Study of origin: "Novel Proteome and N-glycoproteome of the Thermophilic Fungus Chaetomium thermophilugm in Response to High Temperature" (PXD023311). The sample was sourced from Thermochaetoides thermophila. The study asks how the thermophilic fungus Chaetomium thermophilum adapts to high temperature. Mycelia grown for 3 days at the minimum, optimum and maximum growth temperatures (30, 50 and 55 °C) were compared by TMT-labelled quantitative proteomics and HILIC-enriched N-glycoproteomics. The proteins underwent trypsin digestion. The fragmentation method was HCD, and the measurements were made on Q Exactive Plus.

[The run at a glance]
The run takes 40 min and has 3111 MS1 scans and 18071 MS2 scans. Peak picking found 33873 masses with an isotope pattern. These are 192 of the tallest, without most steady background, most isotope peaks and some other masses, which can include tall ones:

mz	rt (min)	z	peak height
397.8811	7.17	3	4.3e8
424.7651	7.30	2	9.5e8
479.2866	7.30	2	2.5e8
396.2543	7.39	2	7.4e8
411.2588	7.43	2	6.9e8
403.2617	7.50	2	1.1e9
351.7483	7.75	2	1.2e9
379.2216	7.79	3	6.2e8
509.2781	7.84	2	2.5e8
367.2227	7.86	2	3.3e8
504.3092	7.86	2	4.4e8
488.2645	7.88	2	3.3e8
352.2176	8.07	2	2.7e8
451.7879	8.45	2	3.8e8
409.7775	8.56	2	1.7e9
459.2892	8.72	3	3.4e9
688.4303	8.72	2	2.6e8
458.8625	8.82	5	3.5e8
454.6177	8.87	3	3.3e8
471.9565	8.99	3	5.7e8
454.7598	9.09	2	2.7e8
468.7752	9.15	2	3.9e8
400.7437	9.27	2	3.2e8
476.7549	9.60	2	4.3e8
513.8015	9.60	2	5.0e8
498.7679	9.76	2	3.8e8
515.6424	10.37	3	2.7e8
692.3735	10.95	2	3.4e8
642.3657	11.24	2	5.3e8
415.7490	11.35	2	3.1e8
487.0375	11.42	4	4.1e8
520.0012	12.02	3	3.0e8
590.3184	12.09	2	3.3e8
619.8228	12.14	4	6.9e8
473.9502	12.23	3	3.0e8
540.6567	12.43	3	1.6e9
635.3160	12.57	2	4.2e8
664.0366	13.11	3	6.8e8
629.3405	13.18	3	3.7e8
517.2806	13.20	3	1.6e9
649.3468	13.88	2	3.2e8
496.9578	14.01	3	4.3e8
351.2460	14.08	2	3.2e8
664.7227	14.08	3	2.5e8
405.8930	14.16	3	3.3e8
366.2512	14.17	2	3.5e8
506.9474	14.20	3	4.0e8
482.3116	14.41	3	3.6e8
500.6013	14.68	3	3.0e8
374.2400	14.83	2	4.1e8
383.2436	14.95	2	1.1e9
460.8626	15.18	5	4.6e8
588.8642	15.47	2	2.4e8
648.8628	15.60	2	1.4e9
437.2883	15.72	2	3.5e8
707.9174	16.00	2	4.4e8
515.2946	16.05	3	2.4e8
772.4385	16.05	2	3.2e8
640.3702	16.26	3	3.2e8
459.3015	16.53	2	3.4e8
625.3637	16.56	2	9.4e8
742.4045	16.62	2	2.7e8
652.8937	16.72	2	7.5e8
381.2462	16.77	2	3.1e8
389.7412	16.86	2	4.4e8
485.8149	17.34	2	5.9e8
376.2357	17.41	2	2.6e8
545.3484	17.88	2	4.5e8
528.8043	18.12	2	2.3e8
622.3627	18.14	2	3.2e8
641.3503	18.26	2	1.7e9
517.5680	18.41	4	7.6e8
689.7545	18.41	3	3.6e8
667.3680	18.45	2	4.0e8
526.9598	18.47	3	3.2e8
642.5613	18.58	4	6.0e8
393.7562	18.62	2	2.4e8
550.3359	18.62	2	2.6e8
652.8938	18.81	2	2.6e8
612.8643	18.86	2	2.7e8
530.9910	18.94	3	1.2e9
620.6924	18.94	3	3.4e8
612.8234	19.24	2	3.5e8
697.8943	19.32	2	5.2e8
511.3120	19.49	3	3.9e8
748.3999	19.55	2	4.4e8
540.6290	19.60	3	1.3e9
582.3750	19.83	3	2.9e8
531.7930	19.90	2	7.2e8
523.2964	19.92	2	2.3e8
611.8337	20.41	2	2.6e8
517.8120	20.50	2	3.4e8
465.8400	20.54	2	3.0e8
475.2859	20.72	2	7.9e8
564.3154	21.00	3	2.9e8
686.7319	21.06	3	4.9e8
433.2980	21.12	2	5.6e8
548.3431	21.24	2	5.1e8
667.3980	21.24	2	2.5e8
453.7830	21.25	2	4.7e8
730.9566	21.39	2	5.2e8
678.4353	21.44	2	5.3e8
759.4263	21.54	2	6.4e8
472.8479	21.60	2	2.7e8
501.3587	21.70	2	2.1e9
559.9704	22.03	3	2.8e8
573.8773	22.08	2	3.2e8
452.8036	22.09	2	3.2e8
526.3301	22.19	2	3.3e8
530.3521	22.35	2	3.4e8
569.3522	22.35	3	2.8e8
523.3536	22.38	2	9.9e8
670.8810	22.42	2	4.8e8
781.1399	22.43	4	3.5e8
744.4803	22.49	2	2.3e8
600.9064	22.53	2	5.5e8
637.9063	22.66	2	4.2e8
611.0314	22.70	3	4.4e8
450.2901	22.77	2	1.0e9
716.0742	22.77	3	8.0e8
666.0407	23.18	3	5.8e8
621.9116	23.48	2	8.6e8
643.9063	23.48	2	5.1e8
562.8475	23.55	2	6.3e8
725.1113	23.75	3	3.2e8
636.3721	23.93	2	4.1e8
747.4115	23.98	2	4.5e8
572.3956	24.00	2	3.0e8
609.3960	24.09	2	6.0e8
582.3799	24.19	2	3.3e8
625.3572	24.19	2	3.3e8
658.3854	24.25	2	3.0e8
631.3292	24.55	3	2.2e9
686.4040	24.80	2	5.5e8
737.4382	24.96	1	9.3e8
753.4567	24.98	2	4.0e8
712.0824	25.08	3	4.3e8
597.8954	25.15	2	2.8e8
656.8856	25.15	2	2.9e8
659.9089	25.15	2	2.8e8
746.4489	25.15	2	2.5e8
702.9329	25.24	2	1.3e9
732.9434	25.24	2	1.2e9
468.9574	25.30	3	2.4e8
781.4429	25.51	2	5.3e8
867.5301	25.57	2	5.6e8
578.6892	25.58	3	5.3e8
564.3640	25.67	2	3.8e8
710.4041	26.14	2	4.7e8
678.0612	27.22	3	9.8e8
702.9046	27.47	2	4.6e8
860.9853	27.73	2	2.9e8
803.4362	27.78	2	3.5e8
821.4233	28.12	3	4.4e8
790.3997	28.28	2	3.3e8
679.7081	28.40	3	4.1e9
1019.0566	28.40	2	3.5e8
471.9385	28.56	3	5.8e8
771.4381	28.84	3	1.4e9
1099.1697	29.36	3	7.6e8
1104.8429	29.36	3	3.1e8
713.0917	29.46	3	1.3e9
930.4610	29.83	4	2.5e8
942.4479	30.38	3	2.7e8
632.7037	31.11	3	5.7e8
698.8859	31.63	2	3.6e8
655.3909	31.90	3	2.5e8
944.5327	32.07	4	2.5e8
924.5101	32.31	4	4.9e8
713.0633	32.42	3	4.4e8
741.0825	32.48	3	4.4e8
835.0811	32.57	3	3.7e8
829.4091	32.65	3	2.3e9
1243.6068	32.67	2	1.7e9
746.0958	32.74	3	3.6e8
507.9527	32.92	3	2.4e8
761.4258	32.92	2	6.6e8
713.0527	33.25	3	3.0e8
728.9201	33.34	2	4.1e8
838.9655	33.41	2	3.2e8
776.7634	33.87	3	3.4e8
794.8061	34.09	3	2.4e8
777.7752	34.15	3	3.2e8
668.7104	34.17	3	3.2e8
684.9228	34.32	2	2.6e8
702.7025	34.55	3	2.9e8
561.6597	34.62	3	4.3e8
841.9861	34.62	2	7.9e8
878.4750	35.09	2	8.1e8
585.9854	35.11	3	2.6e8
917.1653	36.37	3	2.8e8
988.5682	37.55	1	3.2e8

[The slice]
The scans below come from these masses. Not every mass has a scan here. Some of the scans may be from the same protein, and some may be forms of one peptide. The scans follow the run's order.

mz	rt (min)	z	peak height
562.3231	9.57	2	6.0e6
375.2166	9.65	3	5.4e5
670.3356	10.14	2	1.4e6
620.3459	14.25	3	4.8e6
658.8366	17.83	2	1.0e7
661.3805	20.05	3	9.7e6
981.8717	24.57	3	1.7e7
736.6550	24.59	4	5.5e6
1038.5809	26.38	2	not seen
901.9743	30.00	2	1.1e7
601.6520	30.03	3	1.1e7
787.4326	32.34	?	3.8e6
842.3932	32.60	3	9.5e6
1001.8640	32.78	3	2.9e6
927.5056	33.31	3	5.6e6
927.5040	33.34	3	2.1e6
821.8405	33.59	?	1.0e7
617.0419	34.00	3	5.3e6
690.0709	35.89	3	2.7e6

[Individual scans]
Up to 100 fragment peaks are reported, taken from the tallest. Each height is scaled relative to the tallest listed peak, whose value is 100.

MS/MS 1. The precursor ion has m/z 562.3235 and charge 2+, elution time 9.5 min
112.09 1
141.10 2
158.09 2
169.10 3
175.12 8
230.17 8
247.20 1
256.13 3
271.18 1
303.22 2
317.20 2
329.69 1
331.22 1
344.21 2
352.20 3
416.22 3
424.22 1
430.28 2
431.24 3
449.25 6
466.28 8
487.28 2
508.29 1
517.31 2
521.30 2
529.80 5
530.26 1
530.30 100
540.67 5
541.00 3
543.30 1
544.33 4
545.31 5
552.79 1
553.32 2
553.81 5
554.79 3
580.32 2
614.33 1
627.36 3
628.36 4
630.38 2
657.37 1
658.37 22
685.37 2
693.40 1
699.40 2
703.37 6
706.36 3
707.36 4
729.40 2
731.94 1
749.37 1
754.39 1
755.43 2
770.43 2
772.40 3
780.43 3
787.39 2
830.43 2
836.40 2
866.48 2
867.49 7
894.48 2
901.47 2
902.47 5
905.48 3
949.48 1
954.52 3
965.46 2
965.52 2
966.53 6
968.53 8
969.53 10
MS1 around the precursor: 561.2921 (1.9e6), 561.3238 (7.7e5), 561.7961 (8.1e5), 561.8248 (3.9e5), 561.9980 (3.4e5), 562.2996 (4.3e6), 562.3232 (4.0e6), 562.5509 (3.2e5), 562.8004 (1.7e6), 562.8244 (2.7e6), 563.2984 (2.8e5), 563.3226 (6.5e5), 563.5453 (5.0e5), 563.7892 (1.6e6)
Leading candidate: [TMT6plex]-NSLNPPPR
Match probability: 0.99
From: Uncharacterized protein (CTHT_0054380, G0SBQ2, Chaetomium thermophilum)
Labelled peaks: 658.37 -> b4, 230.17 -> whole tag, 466.28 -> y4, 175.12 -> y1, 449.25 -> y4-NH3, 553.81 -> precursor-NH3^2, 544.33 -> b3, 780.43 -> y7, 352.20 -> y3-NH3, 431.24 -> b2, 630.38 -> a4, 755.43 -> b5, 344.21 -> b1, 580.32 -> y5, 553.32 -> precursor-H2O^2, 158.09 -> y1-NH3, 693.40 -> y6, 112.09 -> imm(R-NH3)

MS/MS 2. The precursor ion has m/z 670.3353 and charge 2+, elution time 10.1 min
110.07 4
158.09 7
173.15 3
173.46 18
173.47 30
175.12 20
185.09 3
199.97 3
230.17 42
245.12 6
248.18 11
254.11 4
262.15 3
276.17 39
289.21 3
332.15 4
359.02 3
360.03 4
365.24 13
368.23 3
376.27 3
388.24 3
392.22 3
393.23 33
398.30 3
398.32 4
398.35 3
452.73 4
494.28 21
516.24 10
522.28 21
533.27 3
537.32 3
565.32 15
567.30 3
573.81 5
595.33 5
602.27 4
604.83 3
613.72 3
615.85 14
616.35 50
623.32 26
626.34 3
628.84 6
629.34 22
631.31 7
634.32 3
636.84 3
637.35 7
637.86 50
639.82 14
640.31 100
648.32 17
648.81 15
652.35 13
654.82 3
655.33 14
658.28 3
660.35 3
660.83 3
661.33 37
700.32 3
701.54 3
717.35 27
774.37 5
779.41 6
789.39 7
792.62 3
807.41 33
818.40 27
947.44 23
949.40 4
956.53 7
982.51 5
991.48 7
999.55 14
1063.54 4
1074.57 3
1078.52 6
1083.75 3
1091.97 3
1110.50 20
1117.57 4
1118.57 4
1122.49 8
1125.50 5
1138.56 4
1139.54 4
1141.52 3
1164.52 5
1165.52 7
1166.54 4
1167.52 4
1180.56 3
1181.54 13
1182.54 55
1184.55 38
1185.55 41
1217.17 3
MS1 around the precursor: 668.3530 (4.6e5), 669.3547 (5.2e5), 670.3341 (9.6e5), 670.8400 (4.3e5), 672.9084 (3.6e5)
Leading candidate: [TMT6plex]-YETPSPSSSR
Match probability: 0.90
From: Uncharacterized protein (CTHT_0060470, G0SF17, Chaetomium thermophilum)
Labelled peaks: 230.17 -> whole tag, 661.33 -> precursor-H2O^2, 807.41 -> b5, 393.23 -> b1, 717.35 -> y7, 818.40 -> y8, 623.32 -> b3, 947.44 -> y9, 522.28 -> b2, 494.28 -> a2, 175.12 -> y1, 365.24 -> a1, 516.24 -> y5-NH3, 789.39 -> b5-H2O, 991.48 -> b7, 158.09 -> y1-NH3, 779.41 -> a5, 1078.52 -> b8, 245.12 -> y2-NH3, 595.33 -> a3, 332.15 -> y3-NH3, 533.27 -> y5, 262.15 -> y2, 700.32 -> y7-NH3

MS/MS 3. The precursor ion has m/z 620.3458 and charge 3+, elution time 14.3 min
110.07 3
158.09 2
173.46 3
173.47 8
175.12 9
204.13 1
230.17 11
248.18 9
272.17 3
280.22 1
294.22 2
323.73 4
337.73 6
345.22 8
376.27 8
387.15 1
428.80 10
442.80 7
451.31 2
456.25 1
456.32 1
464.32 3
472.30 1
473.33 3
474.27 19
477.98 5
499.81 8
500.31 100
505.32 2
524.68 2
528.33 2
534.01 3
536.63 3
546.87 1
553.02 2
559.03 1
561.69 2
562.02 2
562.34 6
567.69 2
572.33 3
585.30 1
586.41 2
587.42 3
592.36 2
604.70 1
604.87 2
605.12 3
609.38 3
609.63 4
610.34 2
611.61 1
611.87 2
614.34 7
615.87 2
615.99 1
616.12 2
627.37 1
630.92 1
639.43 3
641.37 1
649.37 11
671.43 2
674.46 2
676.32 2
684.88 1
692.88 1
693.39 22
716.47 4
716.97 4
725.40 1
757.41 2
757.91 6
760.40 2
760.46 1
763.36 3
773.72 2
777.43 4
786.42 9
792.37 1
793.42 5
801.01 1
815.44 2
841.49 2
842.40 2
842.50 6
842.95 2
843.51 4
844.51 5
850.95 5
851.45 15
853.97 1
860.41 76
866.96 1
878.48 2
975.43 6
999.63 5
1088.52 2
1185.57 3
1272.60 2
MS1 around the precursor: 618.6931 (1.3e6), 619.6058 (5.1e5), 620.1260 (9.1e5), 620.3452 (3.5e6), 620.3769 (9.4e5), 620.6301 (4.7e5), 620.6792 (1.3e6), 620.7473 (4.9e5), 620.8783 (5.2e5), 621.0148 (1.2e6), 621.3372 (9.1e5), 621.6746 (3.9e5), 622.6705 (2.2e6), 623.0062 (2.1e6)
Leading candidate: [TMT6plex]-K[TMT6plex]SPIDPSSDEGIR
Match probability: 0.99
From: Mating factor A secretion protein STE6-like protein (CTHT_0025690, G0S617, Chaetomium thermophilum)
Labelled peaks: 500.31 -> b5^2, 860.41 -> y8, 693.39 -> b9^2, 474.27 -> y4, 230.17 -> whole tag, 786.42 -> b11^2, 175.12 -> y1, 345.22 -> y3, 614.34 -> precursor-H2O^3, 442.80 -> b4^2, 757.91 -> b10^2, 975.43 -> y9, 337.73 -> b2^2, 999.63 -> b5, 1185.57 -> y11, 763.36 -> y7, 587.42 -> b1, 842.40 -> y8-H2O, 1272.60 -> y12, 294.22 -> b1^2, 676.32 -> y6, 158.09 -> y1-NH3, 592.36 -> b7^2, 842.95 -> b12^2, 674.46 -> b2, 1088.52 -> y10, 456.25 -> y4-H2O, 387.15 -> internal DPSS

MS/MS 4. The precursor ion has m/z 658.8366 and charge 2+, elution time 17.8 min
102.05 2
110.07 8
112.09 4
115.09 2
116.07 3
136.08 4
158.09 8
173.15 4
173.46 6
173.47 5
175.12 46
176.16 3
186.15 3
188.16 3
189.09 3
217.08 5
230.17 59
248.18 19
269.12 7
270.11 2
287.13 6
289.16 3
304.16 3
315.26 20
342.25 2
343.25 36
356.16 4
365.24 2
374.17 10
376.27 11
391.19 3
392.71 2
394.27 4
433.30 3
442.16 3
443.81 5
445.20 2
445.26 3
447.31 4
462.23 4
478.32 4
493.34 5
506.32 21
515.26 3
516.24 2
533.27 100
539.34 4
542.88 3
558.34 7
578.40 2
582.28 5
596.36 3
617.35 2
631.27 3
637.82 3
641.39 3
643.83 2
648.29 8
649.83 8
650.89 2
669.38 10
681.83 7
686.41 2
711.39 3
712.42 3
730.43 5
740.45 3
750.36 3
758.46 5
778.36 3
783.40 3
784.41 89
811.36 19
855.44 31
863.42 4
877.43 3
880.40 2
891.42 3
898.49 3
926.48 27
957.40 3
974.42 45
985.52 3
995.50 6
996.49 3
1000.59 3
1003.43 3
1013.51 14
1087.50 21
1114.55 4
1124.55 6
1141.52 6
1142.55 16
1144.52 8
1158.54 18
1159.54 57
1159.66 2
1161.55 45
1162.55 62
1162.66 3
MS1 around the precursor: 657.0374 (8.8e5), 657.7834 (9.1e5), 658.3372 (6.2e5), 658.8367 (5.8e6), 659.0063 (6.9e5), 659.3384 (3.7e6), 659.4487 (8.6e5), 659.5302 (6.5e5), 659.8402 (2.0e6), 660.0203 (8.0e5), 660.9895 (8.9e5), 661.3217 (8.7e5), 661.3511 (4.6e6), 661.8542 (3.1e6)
Leading candidate: [TMT6plex]-LYYDAASER
Match probability: 0.99
From: DNA replication licensing factor MCM5 (CTHT_0028550, G0S7R5, Chaetomium thermophilum)
Labelled peaks: 533.27 -> y5, 784.41 -> b4, 230.17 -> whole tag, 175.12 -> y1, 974.42 -> y8, 343.25 -> b1, 855.44 -> b5, 926.48 -> b6, 506.32 -> b2, 315.26 -> a1, 811.36 -> y7, 1142.55 -> b8, 1013.51 -> b7, 374.17 -> y3-NH3, 669.38 -> b3, 648.29 -> y6, 649.83 -> precursor-H2O^2, 158.09 -> y1-NH3, 995.50 -> b7-H2O, 287.13 -> y2-NH3, 1124.55 -> b8-H2O, 217.08 -> internal SE, 136.08 -> imm(Y), 462.23 -> y4, 112.09 -> imm(R-NH3), 478.32 -> a2, 1114.55 -> a8, 898.49 -> a6, 442.16 -> internal YYD, 631.27 -> y6-NH3, 189.09 -> internal SE-CO, 304.16 -> y2, 515.26 -> y5-H2O, 641.39 -> a3, 391.19 -> y3, 985.52 -> a7, 445.20 -> y4-NH3, 102.05 -> imm(E), 516.24 -> y5-NH3

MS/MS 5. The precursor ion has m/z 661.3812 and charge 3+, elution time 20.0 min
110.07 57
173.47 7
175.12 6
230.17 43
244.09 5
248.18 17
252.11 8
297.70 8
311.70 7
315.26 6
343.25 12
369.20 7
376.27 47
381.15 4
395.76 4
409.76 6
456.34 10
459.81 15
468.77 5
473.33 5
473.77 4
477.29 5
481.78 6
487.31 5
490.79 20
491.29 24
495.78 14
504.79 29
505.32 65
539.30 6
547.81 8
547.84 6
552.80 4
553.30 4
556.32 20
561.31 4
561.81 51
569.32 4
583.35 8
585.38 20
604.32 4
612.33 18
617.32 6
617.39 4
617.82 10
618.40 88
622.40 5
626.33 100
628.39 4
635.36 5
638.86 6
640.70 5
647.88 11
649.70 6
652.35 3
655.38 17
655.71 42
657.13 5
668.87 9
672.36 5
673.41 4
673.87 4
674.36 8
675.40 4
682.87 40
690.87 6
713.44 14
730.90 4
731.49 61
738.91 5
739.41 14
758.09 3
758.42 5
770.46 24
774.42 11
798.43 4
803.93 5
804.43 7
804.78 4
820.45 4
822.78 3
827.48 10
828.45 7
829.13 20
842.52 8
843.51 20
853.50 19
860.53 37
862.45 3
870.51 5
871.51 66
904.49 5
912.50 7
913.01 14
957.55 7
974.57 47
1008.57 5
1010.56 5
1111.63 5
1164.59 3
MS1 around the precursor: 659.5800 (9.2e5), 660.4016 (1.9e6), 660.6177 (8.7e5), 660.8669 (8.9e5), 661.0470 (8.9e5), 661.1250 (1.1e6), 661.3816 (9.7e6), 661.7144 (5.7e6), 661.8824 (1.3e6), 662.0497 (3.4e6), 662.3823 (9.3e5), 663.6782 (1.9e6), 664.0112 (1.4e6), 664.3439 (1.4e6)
Leading candidate: [TMT6plex]-IIEQGTHNELLEK[TMT6plex]
Match probability: 0.99
From: Mating factor A secretion protein STE6-like protein (CTHT_0025690, G0S617, Chaetomium thermophilum)
Labelled peaks: 626.33 -> b9^2, 618.40 -> y3, 871.51 -> b6, 505.32 -> y2, 731.49 -> y4, 110.07 -> imm(H), 561.81 -> b8^2, 376.27 -> y1, 974.57 -> y6, 230.17 -> whole tag, 655.71 -> precursor-NH3^3, 682.87 -> b10^2, 860.53 -> y5, 504.79 -> b7^2, 770.46 -> b5, 843.51 -> a6, 585.38 -> b3, 556.32 -> y7^2, 853.50 -> b6-H2O, 655.38 -> precursor-H2O^3, 713.44 -> b4, 739.41 -> b11^2, 495.78 -> b7-H2O^2, 343.25 -> b1, 456.34 -> b2, 617.82 -> b9-NH3^2, 842.52 -> y5-H2O, 252.11 -> internal HN, 547.81 -> y7-NH3^2, 957.55 -> y6-NH3, 804.43 -> b12^2 isotope, 617.32 -> b9-H2O^2, 690.87 -> y10-NH3^2, 315.26 -> a1, 1008.57 -> b7, 244.09 -> internal NE, 487.31 -> y2-H2O, 803.93 -> b12^2, 1111.63 -> y7, 635.36 -> y9^2, 553.30 -> b8-NH3^2, 673.87 -> b10-H2O^2, 820.45 -> y12^2, 381.15 -> internal HNE, 552.80 -> b8-H2O^2, 730.90 -> b11-NH3^2

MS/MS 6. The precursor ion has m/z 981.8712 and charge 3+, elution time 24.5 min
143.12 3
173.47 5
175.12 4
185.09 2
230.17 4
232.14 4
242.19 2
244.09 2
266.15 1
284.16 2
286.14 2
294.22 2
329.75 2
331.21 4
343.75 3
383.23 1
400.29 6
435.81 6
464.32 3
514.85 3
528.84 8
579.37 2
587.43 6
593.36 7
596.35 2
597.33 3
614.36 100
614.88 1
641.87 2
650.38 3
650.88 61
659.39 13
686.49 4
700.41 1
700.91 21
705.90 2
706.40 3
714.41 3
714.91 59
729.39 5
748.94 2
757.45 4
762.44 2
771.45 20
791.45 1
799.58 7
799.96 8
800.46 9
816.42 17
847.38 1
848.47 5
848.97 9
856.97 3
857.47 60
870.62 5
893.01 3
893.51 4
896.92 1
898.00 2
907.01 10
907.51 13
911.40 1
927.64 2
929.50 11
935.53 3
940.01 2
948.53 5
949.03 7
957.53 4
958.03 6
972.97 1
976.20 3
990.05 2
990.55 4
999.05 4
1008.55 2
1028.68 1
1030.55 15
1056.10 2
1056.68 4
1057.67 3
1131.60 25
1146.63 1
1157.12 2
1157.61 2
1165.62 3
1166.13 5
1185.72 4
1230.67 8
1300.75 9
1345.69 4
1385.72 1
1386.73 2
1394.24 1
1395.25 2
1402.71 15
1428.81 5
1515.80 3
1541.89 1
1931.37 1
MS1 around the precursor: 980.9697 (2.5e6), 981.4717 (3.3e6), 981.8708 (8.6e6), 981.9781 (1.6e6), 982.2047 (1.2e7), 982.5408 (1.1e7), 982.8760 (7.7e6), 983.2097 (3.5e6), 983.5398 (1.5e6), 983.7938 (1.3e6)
Leading candidate: [TMT6plex]-K[TMT6plex]VLAGEEDQLGDVTTLSDPSVVGR
Match probability: 0.99
From: Acetyl-coenzyme A synthetase (CTHT_0004420, G0RZW2, Chaetomium thermophilum)
Labelled peaks: 614.36 -> y6, 650.88 -> b8^2, 857.47 -> b12^2, 714.91 -> b9^2, 1131.60 -> y11, 771.45 -> b10^2, 816.42 -> y8, 1402.71 -> y14, 1030.55 -> y10, 907.51 -> b13^2 isotope, 929.50 -> y9, 907.01 -> b13^2, 1300.75 -> b8, 800.46 -> b11^2 isotope, 848.97 -> b12-NH3^2, 528.84 -> b6^2, 1230.67 -> y12, 799.96 -> b11^2, 799.58 -> b3, 593.36 -> b7^2, 949.03 -> b14-H2O^2 isotope, 958.03 -> b14^2 isotope, 435.81 -> b4^2, 587.43 -> b1, 400.29 -> b3^2, 1166.13 -> b18^2 isotope, 870.62 -> b4, 948.53 -> b14-H2O^2, 848.47 -> b12-H2O^2, 1428.81 -> b9, 729.39 -> y7, 686.49 -> b2, 957.53 -> b14^2, 230.17 -> whole tag, 999.05 -> b15-H2O^2, 331.21 -> y3, 1056.68 -> b6, 232.14 -> y2, 1185.72 -> b7, 1345.69 -> y13, 175.12 -> y1, 976.20 -> precursor-NH3^3, 706.40 -> b9-H2O^2 isotope, 343.75 -> b2^2, 1165.62 -> b18^2, 464.32 -> b5^2, 597.33 -> y6-NH3, 1515.80 -> y15, 641.87 -> b8-H2O^2, 705.90 -> b9-H2O^2, 596.35 -> y6-H2O, 927.64 -> b5, 284.16 -> internal PSV, 294.22 -> b1^2, 1157.12 -> b18-NH3^2, 762.44 -> b10-H2O^2, 244.09 -> internal DQ, 185.09 -> internal PS, 286.14 -> internal LGD, 898.00 -> b13-H2O^2, 1541.89 -> b10, 383.23 -> internal PSVV, 791.45 -> b11-NH3^2, 266.15 -> internal PSV-H2O, 1028.68 -> a6

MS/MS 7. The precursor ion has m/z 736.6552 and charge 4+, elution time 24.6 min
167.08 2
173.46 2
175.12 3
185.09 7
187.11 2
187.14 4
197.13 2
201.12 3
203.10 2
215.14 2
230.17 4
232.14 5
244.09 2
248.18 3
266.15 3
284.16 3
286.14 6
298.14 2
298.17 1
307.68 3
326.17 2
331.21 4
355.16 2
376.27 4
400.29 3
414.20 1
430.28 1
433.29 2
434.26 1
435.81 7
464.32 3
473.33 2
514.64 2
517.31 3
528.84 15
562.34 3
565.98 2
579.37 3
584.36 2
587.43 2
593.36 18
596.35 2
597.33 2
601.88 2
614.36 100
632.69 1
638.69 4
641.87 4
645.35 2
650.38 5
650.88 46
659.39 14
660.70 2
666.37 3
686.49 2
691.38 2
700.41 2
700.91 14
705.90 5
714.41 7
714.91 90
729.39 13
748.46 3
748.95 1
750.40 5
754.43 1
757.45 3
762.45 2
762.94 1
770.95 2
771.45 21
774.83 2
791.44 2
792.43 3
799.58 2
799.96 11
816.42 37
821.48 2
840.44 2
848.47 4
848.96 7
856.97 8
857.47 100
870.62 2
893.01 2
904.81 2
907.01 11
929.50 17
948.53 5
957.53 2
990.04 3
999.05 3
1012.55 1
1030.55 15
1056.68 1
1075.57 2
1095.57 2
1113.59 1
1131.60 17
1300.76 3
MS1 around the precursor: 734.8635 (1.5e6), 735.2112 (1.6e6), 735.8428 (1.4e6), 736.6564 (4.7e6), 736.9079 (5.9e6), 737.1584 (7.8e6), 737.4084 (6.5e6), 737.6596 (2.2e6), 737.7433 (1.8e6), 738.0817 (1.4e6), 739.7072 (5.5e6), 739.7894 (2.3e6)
Same neutral mass as scan 6, in a different charge state and at about the same time. The peaks in common include scan 6's y2, y3, y6, y7, y8, y9, y10 and y11.
Leading candidate: [TMT6plex]-K[TMT6plex]VLAGEEDQLGDVTTLSDPSVVGR
Match probability: 0.99
From: Acetyl-coenzyme A synthetase (CTHT_0004420, G0RZW2, Chaetomium thermophilum)
Labelled peaks: 857.47 -> b12^2, 614.36 -> y6, 714.91 -> b9^2, 650.88 -> b8^2, 816.42 -> y8, 771.45 -> b10^2, 593.36 -> b7^2, 929.50 -> y9, 1131.60 -> y11, 528.84 -> b6^2, 1030.55 -> y10, 729.39 -> y7, 799.96 -> b11^2, 907.01 -> b13^2, 848.96 -> b12-NH3^2, 435.81 -> b4^2, 185.09 -> internal PS, 286.14 -> internal LGD, 705.90 -> b9-H2O^2, 948.53 -> b14-H2O^2, 232.14 -> y2, 331.21 -> y3, 848.47 -> b12-H2O^2, 187.14 -> internal TL-CO, 641.87 -> b8-H2O^2, 230.17 -> whole tag, 400.29 -> b3^2, 284.16 -> internal PSV, 999.05 -> b15-H2O^2, 464.32 -> b5^2, 175.12 -> y1, 307.68 -> y6^2, 266.15 -> internal PSV-H2O, 201.12 -> internal VT, 517.31 -> y5, 1300.76 -> b8, 244.09 -> internal DQ, 791.44 -> b11-NH3^2, 957.53 -> b14^2, 187.11 -> internal SV, 596.35 -> y6-H2O, 799.58 -> b3, 215.14 -> internal TL, 870.62 -> b4, 597.33 -> y6-NH3, 686.49 -> b2, 197.13 -> internal TL-H2O, 203.10 -> internal TT, 167.08 -> internal PS-H2O, 584.36 -> b7-H2O^2, 762.45 -> b10-H2O^2, 587.43 -> b1, 1056.68 -> b6, 1113.59 -> y11-H2O, 762.94 -> b10-NH3^2, 430.28 -> y4, 414.20 -> internal DQLG

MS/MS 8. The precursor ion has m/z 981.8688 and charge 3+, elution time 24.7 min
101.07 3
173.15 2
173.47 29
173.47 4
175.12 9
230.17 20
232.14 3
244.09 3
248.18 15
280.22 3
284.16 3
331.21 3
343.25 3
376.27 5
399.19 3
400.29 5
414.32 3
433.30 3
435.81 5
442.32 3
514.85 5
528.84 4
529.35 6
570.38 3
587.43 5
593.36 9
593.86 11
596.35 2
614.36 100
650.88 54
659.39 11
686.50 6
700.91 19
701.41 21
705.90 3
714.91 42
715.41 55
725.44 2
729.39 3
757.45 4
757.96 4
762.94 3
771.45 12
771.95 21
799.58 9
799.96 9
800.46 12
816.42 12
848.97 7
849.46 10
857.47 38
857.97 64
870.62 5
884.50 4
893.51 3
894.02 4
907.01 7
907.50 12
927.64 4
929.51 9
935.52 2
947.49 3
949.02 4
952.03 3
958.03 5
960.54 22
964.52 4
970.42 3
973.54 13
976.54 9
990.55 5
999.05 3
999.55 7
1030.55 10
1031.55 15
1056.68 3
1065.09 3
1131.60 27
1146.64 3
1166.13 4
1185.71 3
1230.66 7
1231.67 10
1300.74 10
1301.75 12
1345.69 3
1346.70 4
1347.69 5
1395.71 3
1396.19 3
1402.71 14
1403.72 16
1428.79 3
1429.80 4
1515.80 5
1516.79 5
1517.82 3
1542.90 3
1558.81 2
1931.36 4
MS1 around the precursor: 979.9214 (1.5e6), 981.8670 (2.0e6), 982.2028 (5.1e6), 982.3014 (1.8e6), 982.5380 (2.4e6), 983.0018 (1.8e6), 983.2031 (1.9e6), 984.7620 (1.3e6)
Same neutral mass as scan 7, in a different charge state and at about the same time. Shared peaks include scan 7's y2, y3, y6, y7, y8, y9, y10 and y11.
Leading candidate: [TMT6plex]-K[TMT6plex]VLAGEEDQLGDVTTLSDPSVVGR
Match probability: 0.99
From: Acetyl-coenzyme A synthetase (CTHT_0004420, G0RZW2, Chaetomium thermophilum)
Labelled peaks: 614.36 -> y6, 857.97 -> b12^2 isotope, 715.41 -> b9^2 isotope, 650.88 -> b8^2, 714.91 -> b9^2, 857.47 -> b12^2, 1131.60 -> y11, 771.95 -> b10^2 isotope, 230.17 -> whole tag, 1403.72 -> y14 isotope, 1402.71 -> y14, 1301.75 -> b8 isotope, 771.45 -> b10^2, 907.50 -> b13^2 isotope, 800.46 -> b11^2 isotope, 816.42 -> y8, 593.86 -> b7^2 isotope, 1030.55 -> y10, 849.46 -> b12-NH3^2 isotope, 1300.74 -> b8, 1231.67 -> y12 isotope, 799.58 -> b3, 799.96 -> b11^2, 175.12 -> y1, 593.36 -> b7^2, 929.51 -> y9, 907.01 -> b13^2, 848.97 -> b12-NH3^2, 1230.66 -> y12, 999.55 -> b15-H2O^2 isotope, 686.50 -> b2, 435.81 -> b4^2, 1347.69 -> y13 2nd isotope, 870.62 -> b4, 400.29 -> b3^2, 587.43 -> b1, 1515.80 -> y15, 949.02 -> b14-NH3^2, 1429.80 -> b9 isotope, 1346.70 -> y13 isotope, 927.64 -> b5, 528.84 -> b6^2, 999.05 -> b15-H2O^2, 1428.79 -> b9, 1185.71 -> b7, 705.90 -> b9-H2O^2, 331.21 -> y3, 1056.68 -> b6, 762.94 -> b10-NH3^2, 729.39 -> y7, 284.16 -> internal PSV, 1345.69 -> y13, 244.09 -> internal DQ, 232.14 -> y2, 399.19 -> internal DPSV, 101.07 -> imm(Q), 596.35 -> y6-H2O

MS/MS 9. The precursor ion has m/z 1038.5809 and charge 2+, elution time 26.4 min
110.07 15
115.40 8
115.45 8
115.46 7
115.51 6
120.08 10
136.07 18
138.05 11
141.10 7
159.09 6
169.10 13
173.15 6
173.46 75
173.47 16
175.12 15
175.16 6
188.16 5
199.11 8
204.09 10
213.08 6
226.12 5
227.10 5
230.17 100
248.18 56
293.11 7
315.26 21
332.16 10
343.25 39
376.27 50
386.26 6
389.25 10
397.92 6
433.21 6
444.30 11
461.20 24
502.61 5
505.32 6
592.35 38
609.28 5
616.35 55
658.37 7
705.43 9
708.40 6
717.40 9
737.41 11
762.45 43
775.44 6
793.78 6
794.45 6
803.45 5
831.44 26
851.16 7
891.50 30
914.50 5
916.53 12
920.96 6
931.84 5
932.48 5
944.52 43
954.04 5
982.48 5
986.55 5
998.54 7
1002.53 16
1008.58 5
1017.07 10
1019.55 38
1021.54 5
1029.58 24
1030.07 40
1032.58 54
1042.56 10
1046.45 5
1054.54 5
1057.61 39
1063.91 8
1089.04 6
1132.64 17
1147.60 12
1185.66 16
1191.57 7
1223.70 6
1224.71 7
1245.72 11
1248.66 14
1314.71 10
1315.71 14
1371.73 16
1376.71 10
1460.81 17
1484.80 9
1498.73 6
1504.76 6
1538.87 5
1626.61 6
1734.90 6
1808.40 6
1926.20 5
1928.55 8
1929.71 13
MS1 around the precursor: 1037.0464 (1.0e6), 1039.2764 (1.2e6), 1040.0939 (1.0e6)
Leading candidate: [TMT6plex]-ITGDTNLIQEGISEK[TMT6plex]
Match probability: 0.99
From: Mating factor A secretion protein STE6-like protein (CTHT_0025690, G0S617, Chaetomium thermophilum)
Labelled peaks: 230.17 -> whole tag, 616.35 -> b4, 376.27 -> y1, 762.45 -> y5, 944.52 -> b7, 1030.07 -> precursor-NH3^2, 343.25 -> b1, 1057.61 -> b8, 1019.55 -> y7, 592.35 -> y3, 891.50 -> y6, 831.44 -> b6, 1029.58 -> precursor-H2O^2, 315.26 -> a1, 1460.81 -> y11, 1132.64 -> y8, 1002.53 -> y7-NH3, 1371.73 -> b11, 1185.66 -> b9, 1315.71 -> b10 isotope, 916.53 -> a7, 1245.72 -> y9, 444.30 -> b2, 1314.71 -> b10, 705.43 -> y4, 717.40 -> b5, 1484.80 -> b12, 505.32 -> y2, 803.45 -> a6

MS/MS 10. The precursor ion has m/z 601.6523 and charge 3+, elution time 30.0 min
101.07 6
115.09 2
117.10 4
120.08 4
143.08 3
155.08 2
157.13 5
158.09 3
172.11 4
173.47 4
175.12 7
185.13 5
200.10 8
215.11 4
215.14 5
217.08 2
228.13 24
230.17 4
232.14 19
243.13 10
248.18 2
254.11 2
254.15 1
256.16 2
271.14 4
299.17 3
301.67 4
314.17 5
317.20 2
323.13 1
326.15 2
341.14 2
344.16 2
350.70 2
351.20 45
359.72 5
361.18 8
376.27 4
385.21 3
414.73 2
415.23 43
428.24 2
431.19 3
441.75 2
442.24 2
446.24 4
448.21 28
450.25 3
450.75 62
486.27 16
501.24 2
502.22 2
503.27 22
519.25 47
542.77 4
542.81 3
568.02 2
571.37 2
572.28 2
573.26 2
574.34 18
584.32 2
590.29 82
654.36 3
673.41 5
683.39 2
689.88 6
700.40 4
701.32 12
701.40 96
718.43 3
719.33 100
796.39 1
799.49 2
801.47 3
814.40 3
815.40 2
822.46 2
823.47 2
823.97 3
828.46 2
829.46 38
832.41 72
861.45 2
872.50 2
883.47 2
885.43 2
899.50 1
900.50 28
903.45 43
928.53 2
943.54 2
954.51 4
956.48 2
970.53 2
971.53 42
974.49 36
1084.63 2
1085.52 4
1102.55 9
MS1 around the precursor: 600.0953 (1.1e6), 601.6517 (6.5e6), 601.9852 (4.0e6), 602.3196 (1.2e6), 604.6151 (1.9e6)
Leading candidate: [TMT6plex]-SEGVVQAALEAASEGR
Match probability: 0.99
From: Mating factor A secretion protein STE6-like protein (CTHT_0025690, G0S617, Chaetomium thermophilum)
Labelled peaks: 719.33 -> y7, 701.40 -> b5, 590.29 -> y6, 832.41 -> y8, 519.25 -> y5, 903.45 -> y9, 971.53 -> b8, 829.46 -> b6, 974.49 -> y10, 448.21 -> y4, 900.50 -> b7, 228.13 -> internal VQ, 503.27 -> b3, 232.14 -> y2, 701.32 -> y7-H2O, 243.13 -> internal LE, 1102.55 -> y11, 200.10 -> internal QA, 361.18 -> y3, 175.12 -> y1, 101.07 -> imm(Q), 673.41 -> a5, 157.13 -> internal AL-CO, 314.17 -> internal ALE, 215.14 -> internal LE-CO, 185.13 -> internal AL, 954.51 -> b8-NH3, 172.11 -> internal QA-CO, 271.14 -> internal QAA, 230.17 -> whole tag, 542.77 -> y11-H2O^2, 1085.52 -> y11-NH3, 446.24 -> b2, 215.11 -> y2-NH3, 299.17 -> internal VQA, 801.47 -> a6, 158.09 -> y1-NH3, 431.19 -> y4-NH3, 385.21 -> internal EGVV, 143.08 -> internal AA, 814.40 -> y8-H2O, 572.28 -> y6-H2O, 1084.63 -> b9, 883.47 -> b7-NH3, 573.26 -> y6-NH3, 885.43 -> y9-H2O, 256.16 -> internal GVV, 501.24 -> y5-H2O, 943.54 -> a8, 344.16 -> y3-NH3, 956.48 -> y10-H2O, 217.08 -> internal SE, 502.22 -> y5-NH3, 584.32 -> b4-H2O, 815.40 -> y8-NH3, 317.20 -> b1, 115.09 -> internal AA-CO, 872.50 -> a7, 683.39 -> b5-H2O

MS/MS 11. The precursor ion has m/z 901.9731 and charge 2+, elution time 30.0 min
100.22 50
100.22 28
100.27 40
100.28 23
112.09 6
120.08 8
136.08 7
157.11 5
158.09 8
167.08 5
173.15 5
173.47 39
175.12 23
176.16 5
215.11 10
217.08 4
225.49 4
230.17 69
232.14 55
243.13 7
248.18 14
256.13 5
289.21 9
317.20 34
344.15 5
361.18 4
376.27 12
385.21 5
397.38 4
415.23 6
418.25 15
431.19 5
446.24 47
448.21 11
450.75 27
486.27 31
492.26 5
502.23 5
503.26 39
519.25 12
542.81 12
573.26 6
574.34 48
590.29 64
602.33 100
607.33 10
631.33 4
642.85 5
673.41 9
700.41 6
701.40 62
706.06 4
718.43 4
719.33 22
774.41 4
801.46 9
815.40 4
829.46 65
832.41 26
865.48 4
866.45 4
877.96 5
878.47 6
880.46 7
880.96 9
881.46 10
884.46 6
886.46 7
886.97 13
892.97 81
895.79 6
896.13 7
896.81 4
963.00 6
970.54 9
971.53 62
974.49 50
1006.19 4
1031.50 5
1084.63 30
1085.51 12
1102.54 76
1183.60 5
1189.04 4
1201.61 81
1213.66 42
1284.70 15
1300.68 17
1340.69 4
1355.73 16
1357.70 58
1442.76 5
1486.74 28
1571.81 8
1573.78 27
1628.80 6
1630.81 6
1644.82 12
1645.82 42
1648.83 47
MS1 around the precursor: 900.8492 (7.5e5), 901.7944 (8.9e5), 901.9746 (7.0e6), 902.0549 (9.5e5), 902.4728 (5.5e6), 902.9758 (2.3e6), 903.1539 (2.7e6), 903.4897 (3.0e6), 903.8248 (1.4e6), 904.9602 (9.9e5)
Same neutral mass as scan 10, at another charge and at about the same time. The peaks in common include scan 10's y3, y4, y5, y6, y7, y8, y10 and y11.
Leading candidate: [TMT6plex]-SEGVVQAALEAASEGR
Match probability: 0.99
From: Mating factor A secretion protein STE6-like protein (CTHT_0025690, G0S617, Chaetomium thermophilum)
Labelled peaks: 602.33 -> b4, 1201.61 -> y12, 892.97 -> precursor-H2O^2, 1102.54 -> y11, 230.17 -> whole tag, 829.46 -> b6, 590.29 -> y6, 701.40 -> b5, 971.53 -> b8, 1357.70 -> y14, 232.14 -> y2, 974.49 -> y10, 574.34 -> a4, 446.24 -> b2, 1213.66 -> b10, 503.26 -> b3, 317.20 -> b1, 1084.63 -> b9, 1486.74 -> y15, 832.41 -> y8, 175.12 -> y1, 719.33 -> y7, 1300.68 -> y13, 1355.73 -> b12, 1284.70 -> b11, 418.25 -> a2, 519.25 -> y5, 448.21 -> y4, 215.11 -> y2-NH3, 673.41 -> a5, 289.21 -> a1, 801.46 -> a6, 158.09 -> y1-NH3, 1571.81 -> b14, 243.13 -> internal LE, 573.26 -> y6-NH3, 112.09 -> imm(R-NH3), 1442.76 -> b13, 385.21 -> internal EGVV, 344.15 -> y3-NH3, 1183.60 -> y12-H2O, 157.11 -> y1-H2O, 502.23 -> y5-NH3, 431.19 -> y4-NH3, 361.18 -> y3, 815.40 -> y8-NH3, 217.08 -> internal SE, 1340.69 -> y14-NH3

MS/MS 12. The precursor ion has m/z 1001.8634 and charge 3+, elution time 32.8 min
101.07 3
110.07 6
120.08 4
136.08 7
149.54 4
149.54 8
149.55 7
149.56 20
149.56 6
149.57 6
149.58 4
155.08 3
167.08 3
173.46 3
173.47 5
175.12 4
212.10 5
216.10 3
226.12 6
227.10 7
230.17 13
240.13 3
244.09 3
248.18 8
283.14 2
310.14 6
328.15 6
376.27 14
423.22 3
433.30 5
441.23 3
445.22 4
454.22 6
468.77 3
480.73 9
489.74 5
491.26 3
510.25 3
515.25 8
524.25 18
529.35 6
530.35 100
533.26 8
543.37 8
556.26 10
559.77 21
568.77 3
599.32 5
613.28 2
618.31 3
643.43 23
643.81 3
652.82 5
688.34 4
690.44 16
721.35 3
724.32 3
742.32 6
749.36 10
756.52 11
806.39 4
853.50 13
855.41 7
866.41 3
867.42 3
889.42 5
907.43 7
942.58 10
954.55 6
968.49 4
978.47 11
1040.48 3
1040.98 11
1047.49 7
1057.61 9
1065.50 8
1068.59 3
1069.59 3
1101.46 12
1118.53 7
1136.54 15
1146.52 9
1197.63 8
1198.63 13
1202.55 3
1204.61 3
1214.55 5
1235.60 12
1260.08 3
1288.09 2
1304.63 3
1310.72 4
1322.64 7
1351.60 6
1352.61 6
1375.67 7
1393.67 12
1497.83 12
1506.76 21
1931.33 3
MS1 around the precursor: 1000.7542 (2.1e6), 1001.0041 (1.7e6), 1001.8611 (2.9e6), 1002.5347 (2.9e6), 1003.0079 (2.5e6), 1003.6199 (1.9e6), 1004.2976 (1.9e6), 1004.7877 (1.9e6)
Leading candidate: [TMT6plex]-QEFDGTASAVSALPETLDGELLPGK[TMT6plex]
Match probability: 0.99
From: Genetic interactor of prohibitins 3, mitochondrial (CTHT_0008650, G0S041, Chaetomium thermophilum)
Labelled peaks: 530.35 -> y3, 643.43 -> y4, 1506.76 -> b13, 1136.54 -> b9, 376.27 -> y1, 230.17 -> whole tag, 1393.67 -> b12, 1235.60 -> b10, 1497.83 -> y12, 756.52 -> y5, 978.47 -> b7, 556.26 -> internal PETLD, 942.58 -> y7, 749.36 -> b4, 1057.61 -> y8, 1065.50 -> b8, 1322.64 -> b11, 1375.67 -> b12-H2O, 227.10 -> internal PE, 907.43 -> b6, 1047.49 -> b8-H2O, 1118.53 -> b9-H2O, 310.14 -> internal PET-H2O, 328.15 -> internal PET, 433.30 -> y2, 889.42 -> b6-H2O, 120.08 -> imm(F), 806.39 -> b5, 101.07 -> imm(Q), 441.23 -> internal LPET, 1304.63 -> b11-H2O, 155.08 -> internal PG, 613.28 -> internal PETLDG

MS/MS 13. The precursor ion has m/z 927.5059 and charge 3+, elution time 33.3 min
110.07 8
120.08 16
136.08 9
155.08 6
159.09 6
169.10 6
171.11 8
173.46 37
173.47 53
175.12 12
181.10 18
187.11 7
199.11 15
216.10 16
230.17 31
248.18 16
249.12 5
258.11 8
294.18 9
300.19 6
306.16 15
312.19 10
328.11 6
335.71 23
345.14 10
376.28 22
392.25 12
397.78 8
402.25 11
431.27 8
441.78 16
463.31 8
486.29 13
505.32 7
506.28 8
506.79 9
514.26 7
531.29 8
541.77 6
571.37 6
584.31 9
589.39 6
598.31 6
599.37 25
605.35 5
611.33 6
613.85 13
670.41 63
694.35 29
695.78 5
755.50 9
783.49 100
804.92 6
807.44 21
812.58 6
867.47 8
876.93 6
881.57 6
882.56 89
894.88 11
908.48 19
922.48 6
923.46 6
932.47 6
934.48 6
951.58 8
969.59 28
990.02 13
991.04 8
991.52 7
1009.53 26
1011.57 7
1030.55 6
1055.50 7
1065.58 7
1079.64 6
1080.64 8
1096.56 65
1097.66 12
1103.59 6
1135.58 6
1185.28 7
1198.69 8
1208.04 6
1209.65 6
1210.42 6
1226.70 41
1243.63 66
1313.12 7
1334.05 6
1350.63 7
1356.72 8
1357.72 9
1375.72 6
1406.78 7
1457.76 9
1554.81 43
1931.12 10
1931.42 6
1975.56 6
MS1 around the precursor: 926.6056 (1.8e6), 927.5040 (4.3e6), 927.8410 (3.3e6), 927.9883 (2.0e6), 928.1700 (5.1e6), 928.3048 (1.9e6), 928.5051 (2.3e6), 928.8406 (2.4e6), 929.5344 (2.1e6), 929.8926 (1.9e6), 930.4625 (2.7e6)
Leading candidate: [TMT6plex]-QQIALVSQEPTLFSTTIYENIR
Match probability: 0.99
From: Mating factor A secretion protein STE6-like protein (CTHT_0025690, G0S617, Chaetomium thermophilum)
Labelled peaks: 783.49 -> b5, 882.56 -> b6, 1243.63 -> y10, 1096.56 -> y9, 670.41 -> b4, 1554.81 -> y13, 1226.70 -> b9, 230.17 -> whole tag, 694.35 -> y5, 969.59 -> b7, 1009.53 -> y8, 599.37 -> b3, 807.44 -> y6, 908.48 -> y7, 181.10 -> internal PT-H2O, 216.10 -> internal SQ, 120.08 -> imm(F), 199.11 -> internal PT, 486.29 -> b2, 1097.66 -> b8, 175.12 -> y1, 402.25 -> y3, 345.14 -> internal SQE, 312.19 -> internal PTL, 1357.72 -> y11 isotope, 1457.76 -> y12, 136.08 -> imm(Y), 755.50 -> a5, 294.18 -> internal PTL-H2O, 258.11 -> internal QE, 531.29 -> y4, 171.11 -> internal PT-CO, 1356.72 -> y11, 1080.64 -> b8-H2O isotope, 1198.69 -> a9, 951.58 -> b7-H2O, 514.26 -> y4-NH3, 187.11 -> internal VS, 991.52 -> y8-H2O, 1406.78 -> b11-H2O, 1079.64 -> b8-H2O, 571.37 -> a3, 300.19 -> internal LVS, 169.10 -> internal VS-H2O

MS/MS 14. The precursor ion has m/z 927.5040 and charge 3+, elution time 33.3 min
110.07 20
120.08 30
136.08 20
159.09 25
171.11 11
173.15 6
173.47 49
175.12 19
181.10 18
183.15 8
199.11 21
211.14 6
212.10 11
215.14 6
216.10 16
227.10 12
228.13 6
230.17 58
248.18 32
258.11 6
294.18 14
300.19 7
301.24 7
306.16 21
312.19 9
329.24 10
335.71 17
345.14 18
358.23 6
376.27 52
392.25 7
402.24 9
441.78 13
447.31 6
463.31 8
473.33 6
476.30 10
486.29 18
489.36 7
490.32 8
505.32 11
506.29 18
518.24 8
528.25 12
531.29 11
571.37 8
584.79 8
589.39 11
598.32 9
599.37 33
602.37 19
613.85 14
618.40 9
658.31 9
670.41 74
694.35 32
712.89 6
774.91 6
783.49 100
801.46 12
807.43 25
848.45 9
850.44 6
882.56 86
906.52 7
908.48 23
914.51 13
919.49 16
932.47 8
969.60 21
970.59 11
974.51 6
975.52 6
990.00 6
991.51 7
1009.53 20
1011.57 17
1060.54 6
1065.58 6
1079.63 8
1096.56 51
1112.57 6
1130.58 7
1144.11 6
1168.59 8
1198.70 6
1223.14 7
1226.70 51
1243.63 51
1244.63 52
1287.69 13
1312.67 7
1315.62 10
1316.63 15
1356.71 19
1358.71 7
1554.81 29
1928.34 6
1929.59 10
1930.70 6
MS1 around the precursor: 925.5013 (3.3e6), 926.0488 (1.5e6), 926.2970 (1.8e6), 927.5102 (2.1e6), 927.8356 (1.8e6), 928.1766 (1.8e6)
The same precursor as scan 13 and at about the same time. Recurring here: scan 13's y5, y6, y7, y8, y9, y10, y11 and y13.
Leading candidate: [TMT6plex]-QQIALVSQEPTLFSTTIYENIR
Match probability: 0.99
From: Mating factor A secretion protein STE6-like protein (CTHT_0025690, G0S617, Chaetomium thermophilum)
Labelled peaks: 783.49 -> b5, 882.56 -> b6, 670.41 -> b4, 230.17 -> whole tag, 1244.63 -> y10 isotope, 1226.70 -> b9, 1243.63 -> y10, 1096.56 -> y9, 599.37 -> b3, 694.35 -> y5, 120.08 -> imm(F), 1554.81 -> y13, 807.43 -> y6, 908.48 -> y7, 199.11 -> internal PT, 1009.53 -> y8, 136.08 -> imm(Y), 1356.71 -> y11, 175.12 -> y1, 486.29 -> b2, 181.10 -> internal PT-H2O, 345.14 -> internal SQE, 216.10 -> internal SQ, 294.18 -> internal PTL-H2O, 227.10 -> internal EP, 171.11 -> internal PT-CO, 531.29 -> y4, 312.19 -> internal PTL, 402.24 -> y3, 1079.63 -> b8-H2O, 571.37 -> a3, 300.19 -> internal LVS, 228.13 -> internal NI, 215.14 -> internal TL, 358.23 -> b1, 258.11 -> internal QE, 1198.70 -> a9

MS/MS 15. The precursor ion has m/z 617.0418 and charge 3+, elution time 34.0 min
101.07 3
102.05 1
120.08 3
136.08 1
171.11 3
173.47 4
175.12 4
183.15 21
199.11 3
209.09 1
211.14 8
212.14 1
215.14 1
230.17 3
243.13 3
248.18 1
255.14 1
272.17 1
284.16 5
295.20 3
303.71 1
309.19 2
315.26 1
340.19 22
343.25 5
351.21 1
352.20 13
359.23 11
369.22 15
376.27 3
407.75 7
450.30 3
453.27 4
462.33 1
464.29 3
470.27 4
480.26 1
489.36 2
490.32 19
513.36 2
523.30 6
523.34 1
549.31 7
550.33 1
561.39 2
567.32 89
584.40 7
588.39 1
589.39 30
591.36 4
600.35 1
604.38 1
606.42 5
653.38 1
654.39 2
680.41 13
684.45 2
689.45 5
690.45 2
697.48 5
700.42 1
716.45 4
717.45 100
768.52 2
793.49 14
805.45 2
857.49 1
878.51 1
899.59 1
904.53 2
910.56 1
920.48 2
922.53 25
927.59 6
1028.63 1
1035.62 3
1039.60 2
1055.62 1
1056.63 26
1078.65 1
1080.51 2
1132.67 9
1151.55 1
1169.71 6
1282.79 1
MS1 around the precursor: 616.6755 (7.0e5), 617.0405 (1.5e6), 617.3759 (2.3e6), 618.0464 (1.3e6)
Leading candidate: [TMT6plex]-LFVQPIELLPTPPR
Match probability: 0.99
From: PhoD-like phosphatase domain-containing protein (CTHT_0073660, G0SHX0, Chaetomium thermophilum)
Labelled peaks: 717.45 -> b4, 567.32 -> y5, 589.39 -> b3, 1056.63 -> b7, 922.53 -> y8, 340.19 -> internal PIE, 183.15 -> internal PI-CO, 490.32 -> b2, 369.22 -> y3, 793.49 -> y7, 680.41 -> y6, 352.20 -> y3-NH3, 1132.67 -> y10, 211.14 -> internal PI, 549.31 -> y5-H2O, 1169.71 -> b8, 927.59 -> b6, 689.45 -> a4, 284.16 -> y5^2, 343.25 -> b1, 175.12 -> y1, 470.27 -> y4, 453.27 -> internal PIEL, 230.17 -> whole tag, 243.13 -> internal IE, 199.11 -> internal PT, 1035.62 -> y9, 171.11 -> internal PT-CO, 101.07 -> imm(Q), 120.08 -> imm(F), 561.39 -> a3, 1039.60 -> b7-NH3, 904.53 -> y8-H2O, 315.26 -> a1, 351.21 -> y3-H2O, 272.17 -> y2, 1028.63 -> a7, 462.33 -> a2, 700.42 -> b4-NH3, 899.59 -> a6, 215.14 -> internal IE-CO, 255.14 -> y2-NH3, 102.05 -> imm(E), 910.56 -> b6-NH3, 1282.79 -> b9

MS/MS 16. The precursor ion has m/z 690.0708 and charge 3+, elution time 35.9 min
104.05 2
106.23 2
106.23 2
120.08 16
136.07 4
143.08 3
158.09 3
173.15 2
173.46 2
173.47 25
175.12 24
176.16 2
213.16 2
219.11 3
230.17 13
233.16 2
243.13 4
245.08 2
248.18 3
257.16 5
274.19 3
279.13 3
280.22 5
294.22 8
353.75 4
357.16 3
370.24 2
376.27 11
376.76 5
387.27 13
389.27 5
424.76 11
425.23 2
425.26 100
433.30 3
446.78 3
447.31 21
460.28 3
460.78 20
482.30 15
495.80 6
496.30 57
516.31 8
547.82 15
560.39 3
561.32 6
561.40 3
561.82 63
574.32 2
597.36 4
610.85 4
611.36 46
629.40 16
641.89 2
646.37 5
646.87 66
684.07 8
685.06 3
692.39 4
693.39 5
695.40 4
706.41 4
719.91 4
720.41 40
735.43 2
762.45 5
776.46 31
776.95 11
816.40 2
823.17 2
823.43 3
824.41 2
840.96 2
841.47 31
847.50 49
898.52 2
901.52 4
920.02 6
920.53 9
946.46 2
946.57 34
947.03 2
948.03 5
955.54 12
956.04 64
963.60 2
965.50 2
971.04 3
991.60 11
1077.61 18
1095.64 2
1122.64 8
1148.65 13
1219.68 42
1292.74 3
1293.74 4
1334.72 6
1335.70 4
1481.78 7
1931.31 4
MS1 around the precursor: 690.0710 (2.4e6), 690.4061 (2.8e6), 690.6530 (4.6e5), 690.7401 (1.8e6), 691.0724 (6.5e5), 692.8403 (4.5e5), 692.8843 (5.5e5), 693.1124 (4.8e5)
Leading candidate: [TMT6plex]-K[TMT6plex]FDAAMVAFLELVR
Match probability: 0.99
From: Uncharacterized protein (CTHT_0060470, G0SF17, Chaetomium thermophilum)
Labelled peaks: 425.26 -> b3^2, 646.87 -> b8^2, 561.82 -> b6^2, 496.30 -> b5^2, 847.50 -> y7, 611.36 -> b7^2, 1219.68 -> y11, 720.41 -> b9^2, 946.57 -> y8, 776.46 -> y6, 841.47 -> b11^2, 175.12 -> y1, 460.78 -> b4^2, 1077.61 -> y9, 629.40 -> y5, 120.08 -> imm(F), 387.27 -> y3, 230.17 -> whole tag, 1148.65 -> y10, 776.95 -> b10^2, 991.60 -> b5, 1122.64 -> b6, 684.07 -> precursor-H2O^3, 516.31 -> y4, 294.22 -> b1^2, 1481.78 -> y13, 1334.72 -> y12, 257.16 -> y2-NH3, 243.13 -> internal LE, 1293.74 -> b8 isotope, 1292.74 -> b8, 219.11 -> internal AF, 158.09 -> y1-NH3, 143.08 -> internal AA, 274.19 -> y2, 963.60 -> a5, 104.05 -> imm(M), 213.16 -> internal LV, 370.24 -> y3-NH3

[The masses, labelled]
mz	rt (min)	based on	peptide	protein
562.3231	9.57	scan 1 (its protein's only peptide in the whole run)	[TMT6plex]-NSLNPPPR	Uncharacterized protein (G0SBQ2) (rests on one peptide)
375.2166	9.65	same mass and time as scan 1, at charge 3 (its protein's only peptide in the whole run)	[TMT6plex]-NSLNPPPR	Uncharacterized protein (G0SBQ2) (rests on one peptide)
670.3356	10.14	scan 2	[TMT6plex]-YETPSPSSSR	Uncharacterized protein (G0SF17)
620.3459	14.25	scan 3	[TMT6plex]-K[TMT6plex]SPIDPSSDEGIR	Mating factor A secretion protein STE6-like protein (G0S617)
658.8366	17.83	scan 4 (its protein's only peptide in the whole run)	[TMT6plex]-LYYDAASER	DNA replication licensing factor MCM5 (G0S7R5) (rests on one peptide)
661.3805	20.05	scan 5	[TMT6plex]-IIEQGTHNELLEK[TMT6plex]	Mating factor A secretion protein STE6-like protein (G0S617)
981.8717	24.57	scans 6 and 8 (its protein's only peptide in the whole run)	[TMT6plex]-K[TMT6plex]VLAGEEDQLGDVTTLSDPSVVGR	Acetyl-coenzyme A synthetase (G0RZW2) (rests on one peptide)
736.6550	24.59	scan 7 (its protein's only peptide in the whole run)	[TMT6plex]-K[TMT6plex]VLAGEEDQLGDVTTLSDPSVVGR	Acetyl-coenzyme A synthetase (G0RZW2) (rests on one peptide)
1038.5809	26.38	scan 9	[TMT6plex]-ITGDTNLIQEGISEK[TMT6plex]	Mating factor A secretion protein STE6-like protein (G0S617)
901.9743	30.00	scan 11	[TMT6plex]-SEGVVQAALEAASEGR	Mating factor A secretion protein STE6-like protein (G0S617)
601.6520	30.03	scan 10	[TMT6plex]-SEGVVQAALEAASEGR	Mating factor A secretion protein STE6-like protein (G0S617)
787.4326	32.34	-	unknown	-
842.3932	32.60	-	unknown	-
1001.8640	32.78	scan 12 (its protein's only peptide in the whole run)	[TMT6plex]-QEFDGTASAVSALPETLDGELLPGK[TMT6plex]	Genetic interactor of prohibitins 3, mitochondrial (G0S041) (rests on one peptide)
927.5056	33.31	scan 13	[TMT6plex]-QQIALVSQEPTLFSTTIYENIR	Mating factor A secretion protein STE6-like protein (G0S617)
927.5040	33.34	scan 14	[TMT6plex]-QQIALVSQEPTLFSTTIYENIR	Mating factor A secretion protein STE6-like protein (G0S617)
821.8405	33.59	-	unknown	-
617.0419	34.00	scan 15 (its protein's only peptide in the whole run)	[TMT6plex]-LFVQPIELLPTPPR	PhoD-like phosphatase domain-containing protein (G0SHX0) (rests on one peptide)
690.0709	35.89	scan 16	[TMT6plex]-K[TMT6plex]FDAAMVAFLELVR	Uncharacterized protein (G0SF17)

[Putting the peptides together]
- Scans 2 and 16: 2 peptides of Uncharacterized protein (CTHT_0060470, G0SF17, Chaetomium thermophilum). These scans cover residues 363-372 and 413-426 of its 512 residues.
- Scans 3, 5, 9, 10, 11, 13 and 14: 5 peptides of Mating factor A secretion protein STE6-like protein (CTHT_0025690, G0S617, Chaetomium thermophilum). These scans cover residues 221-235, 418-430, 514-535, 620-635 and 661-673 of its 1351 residues.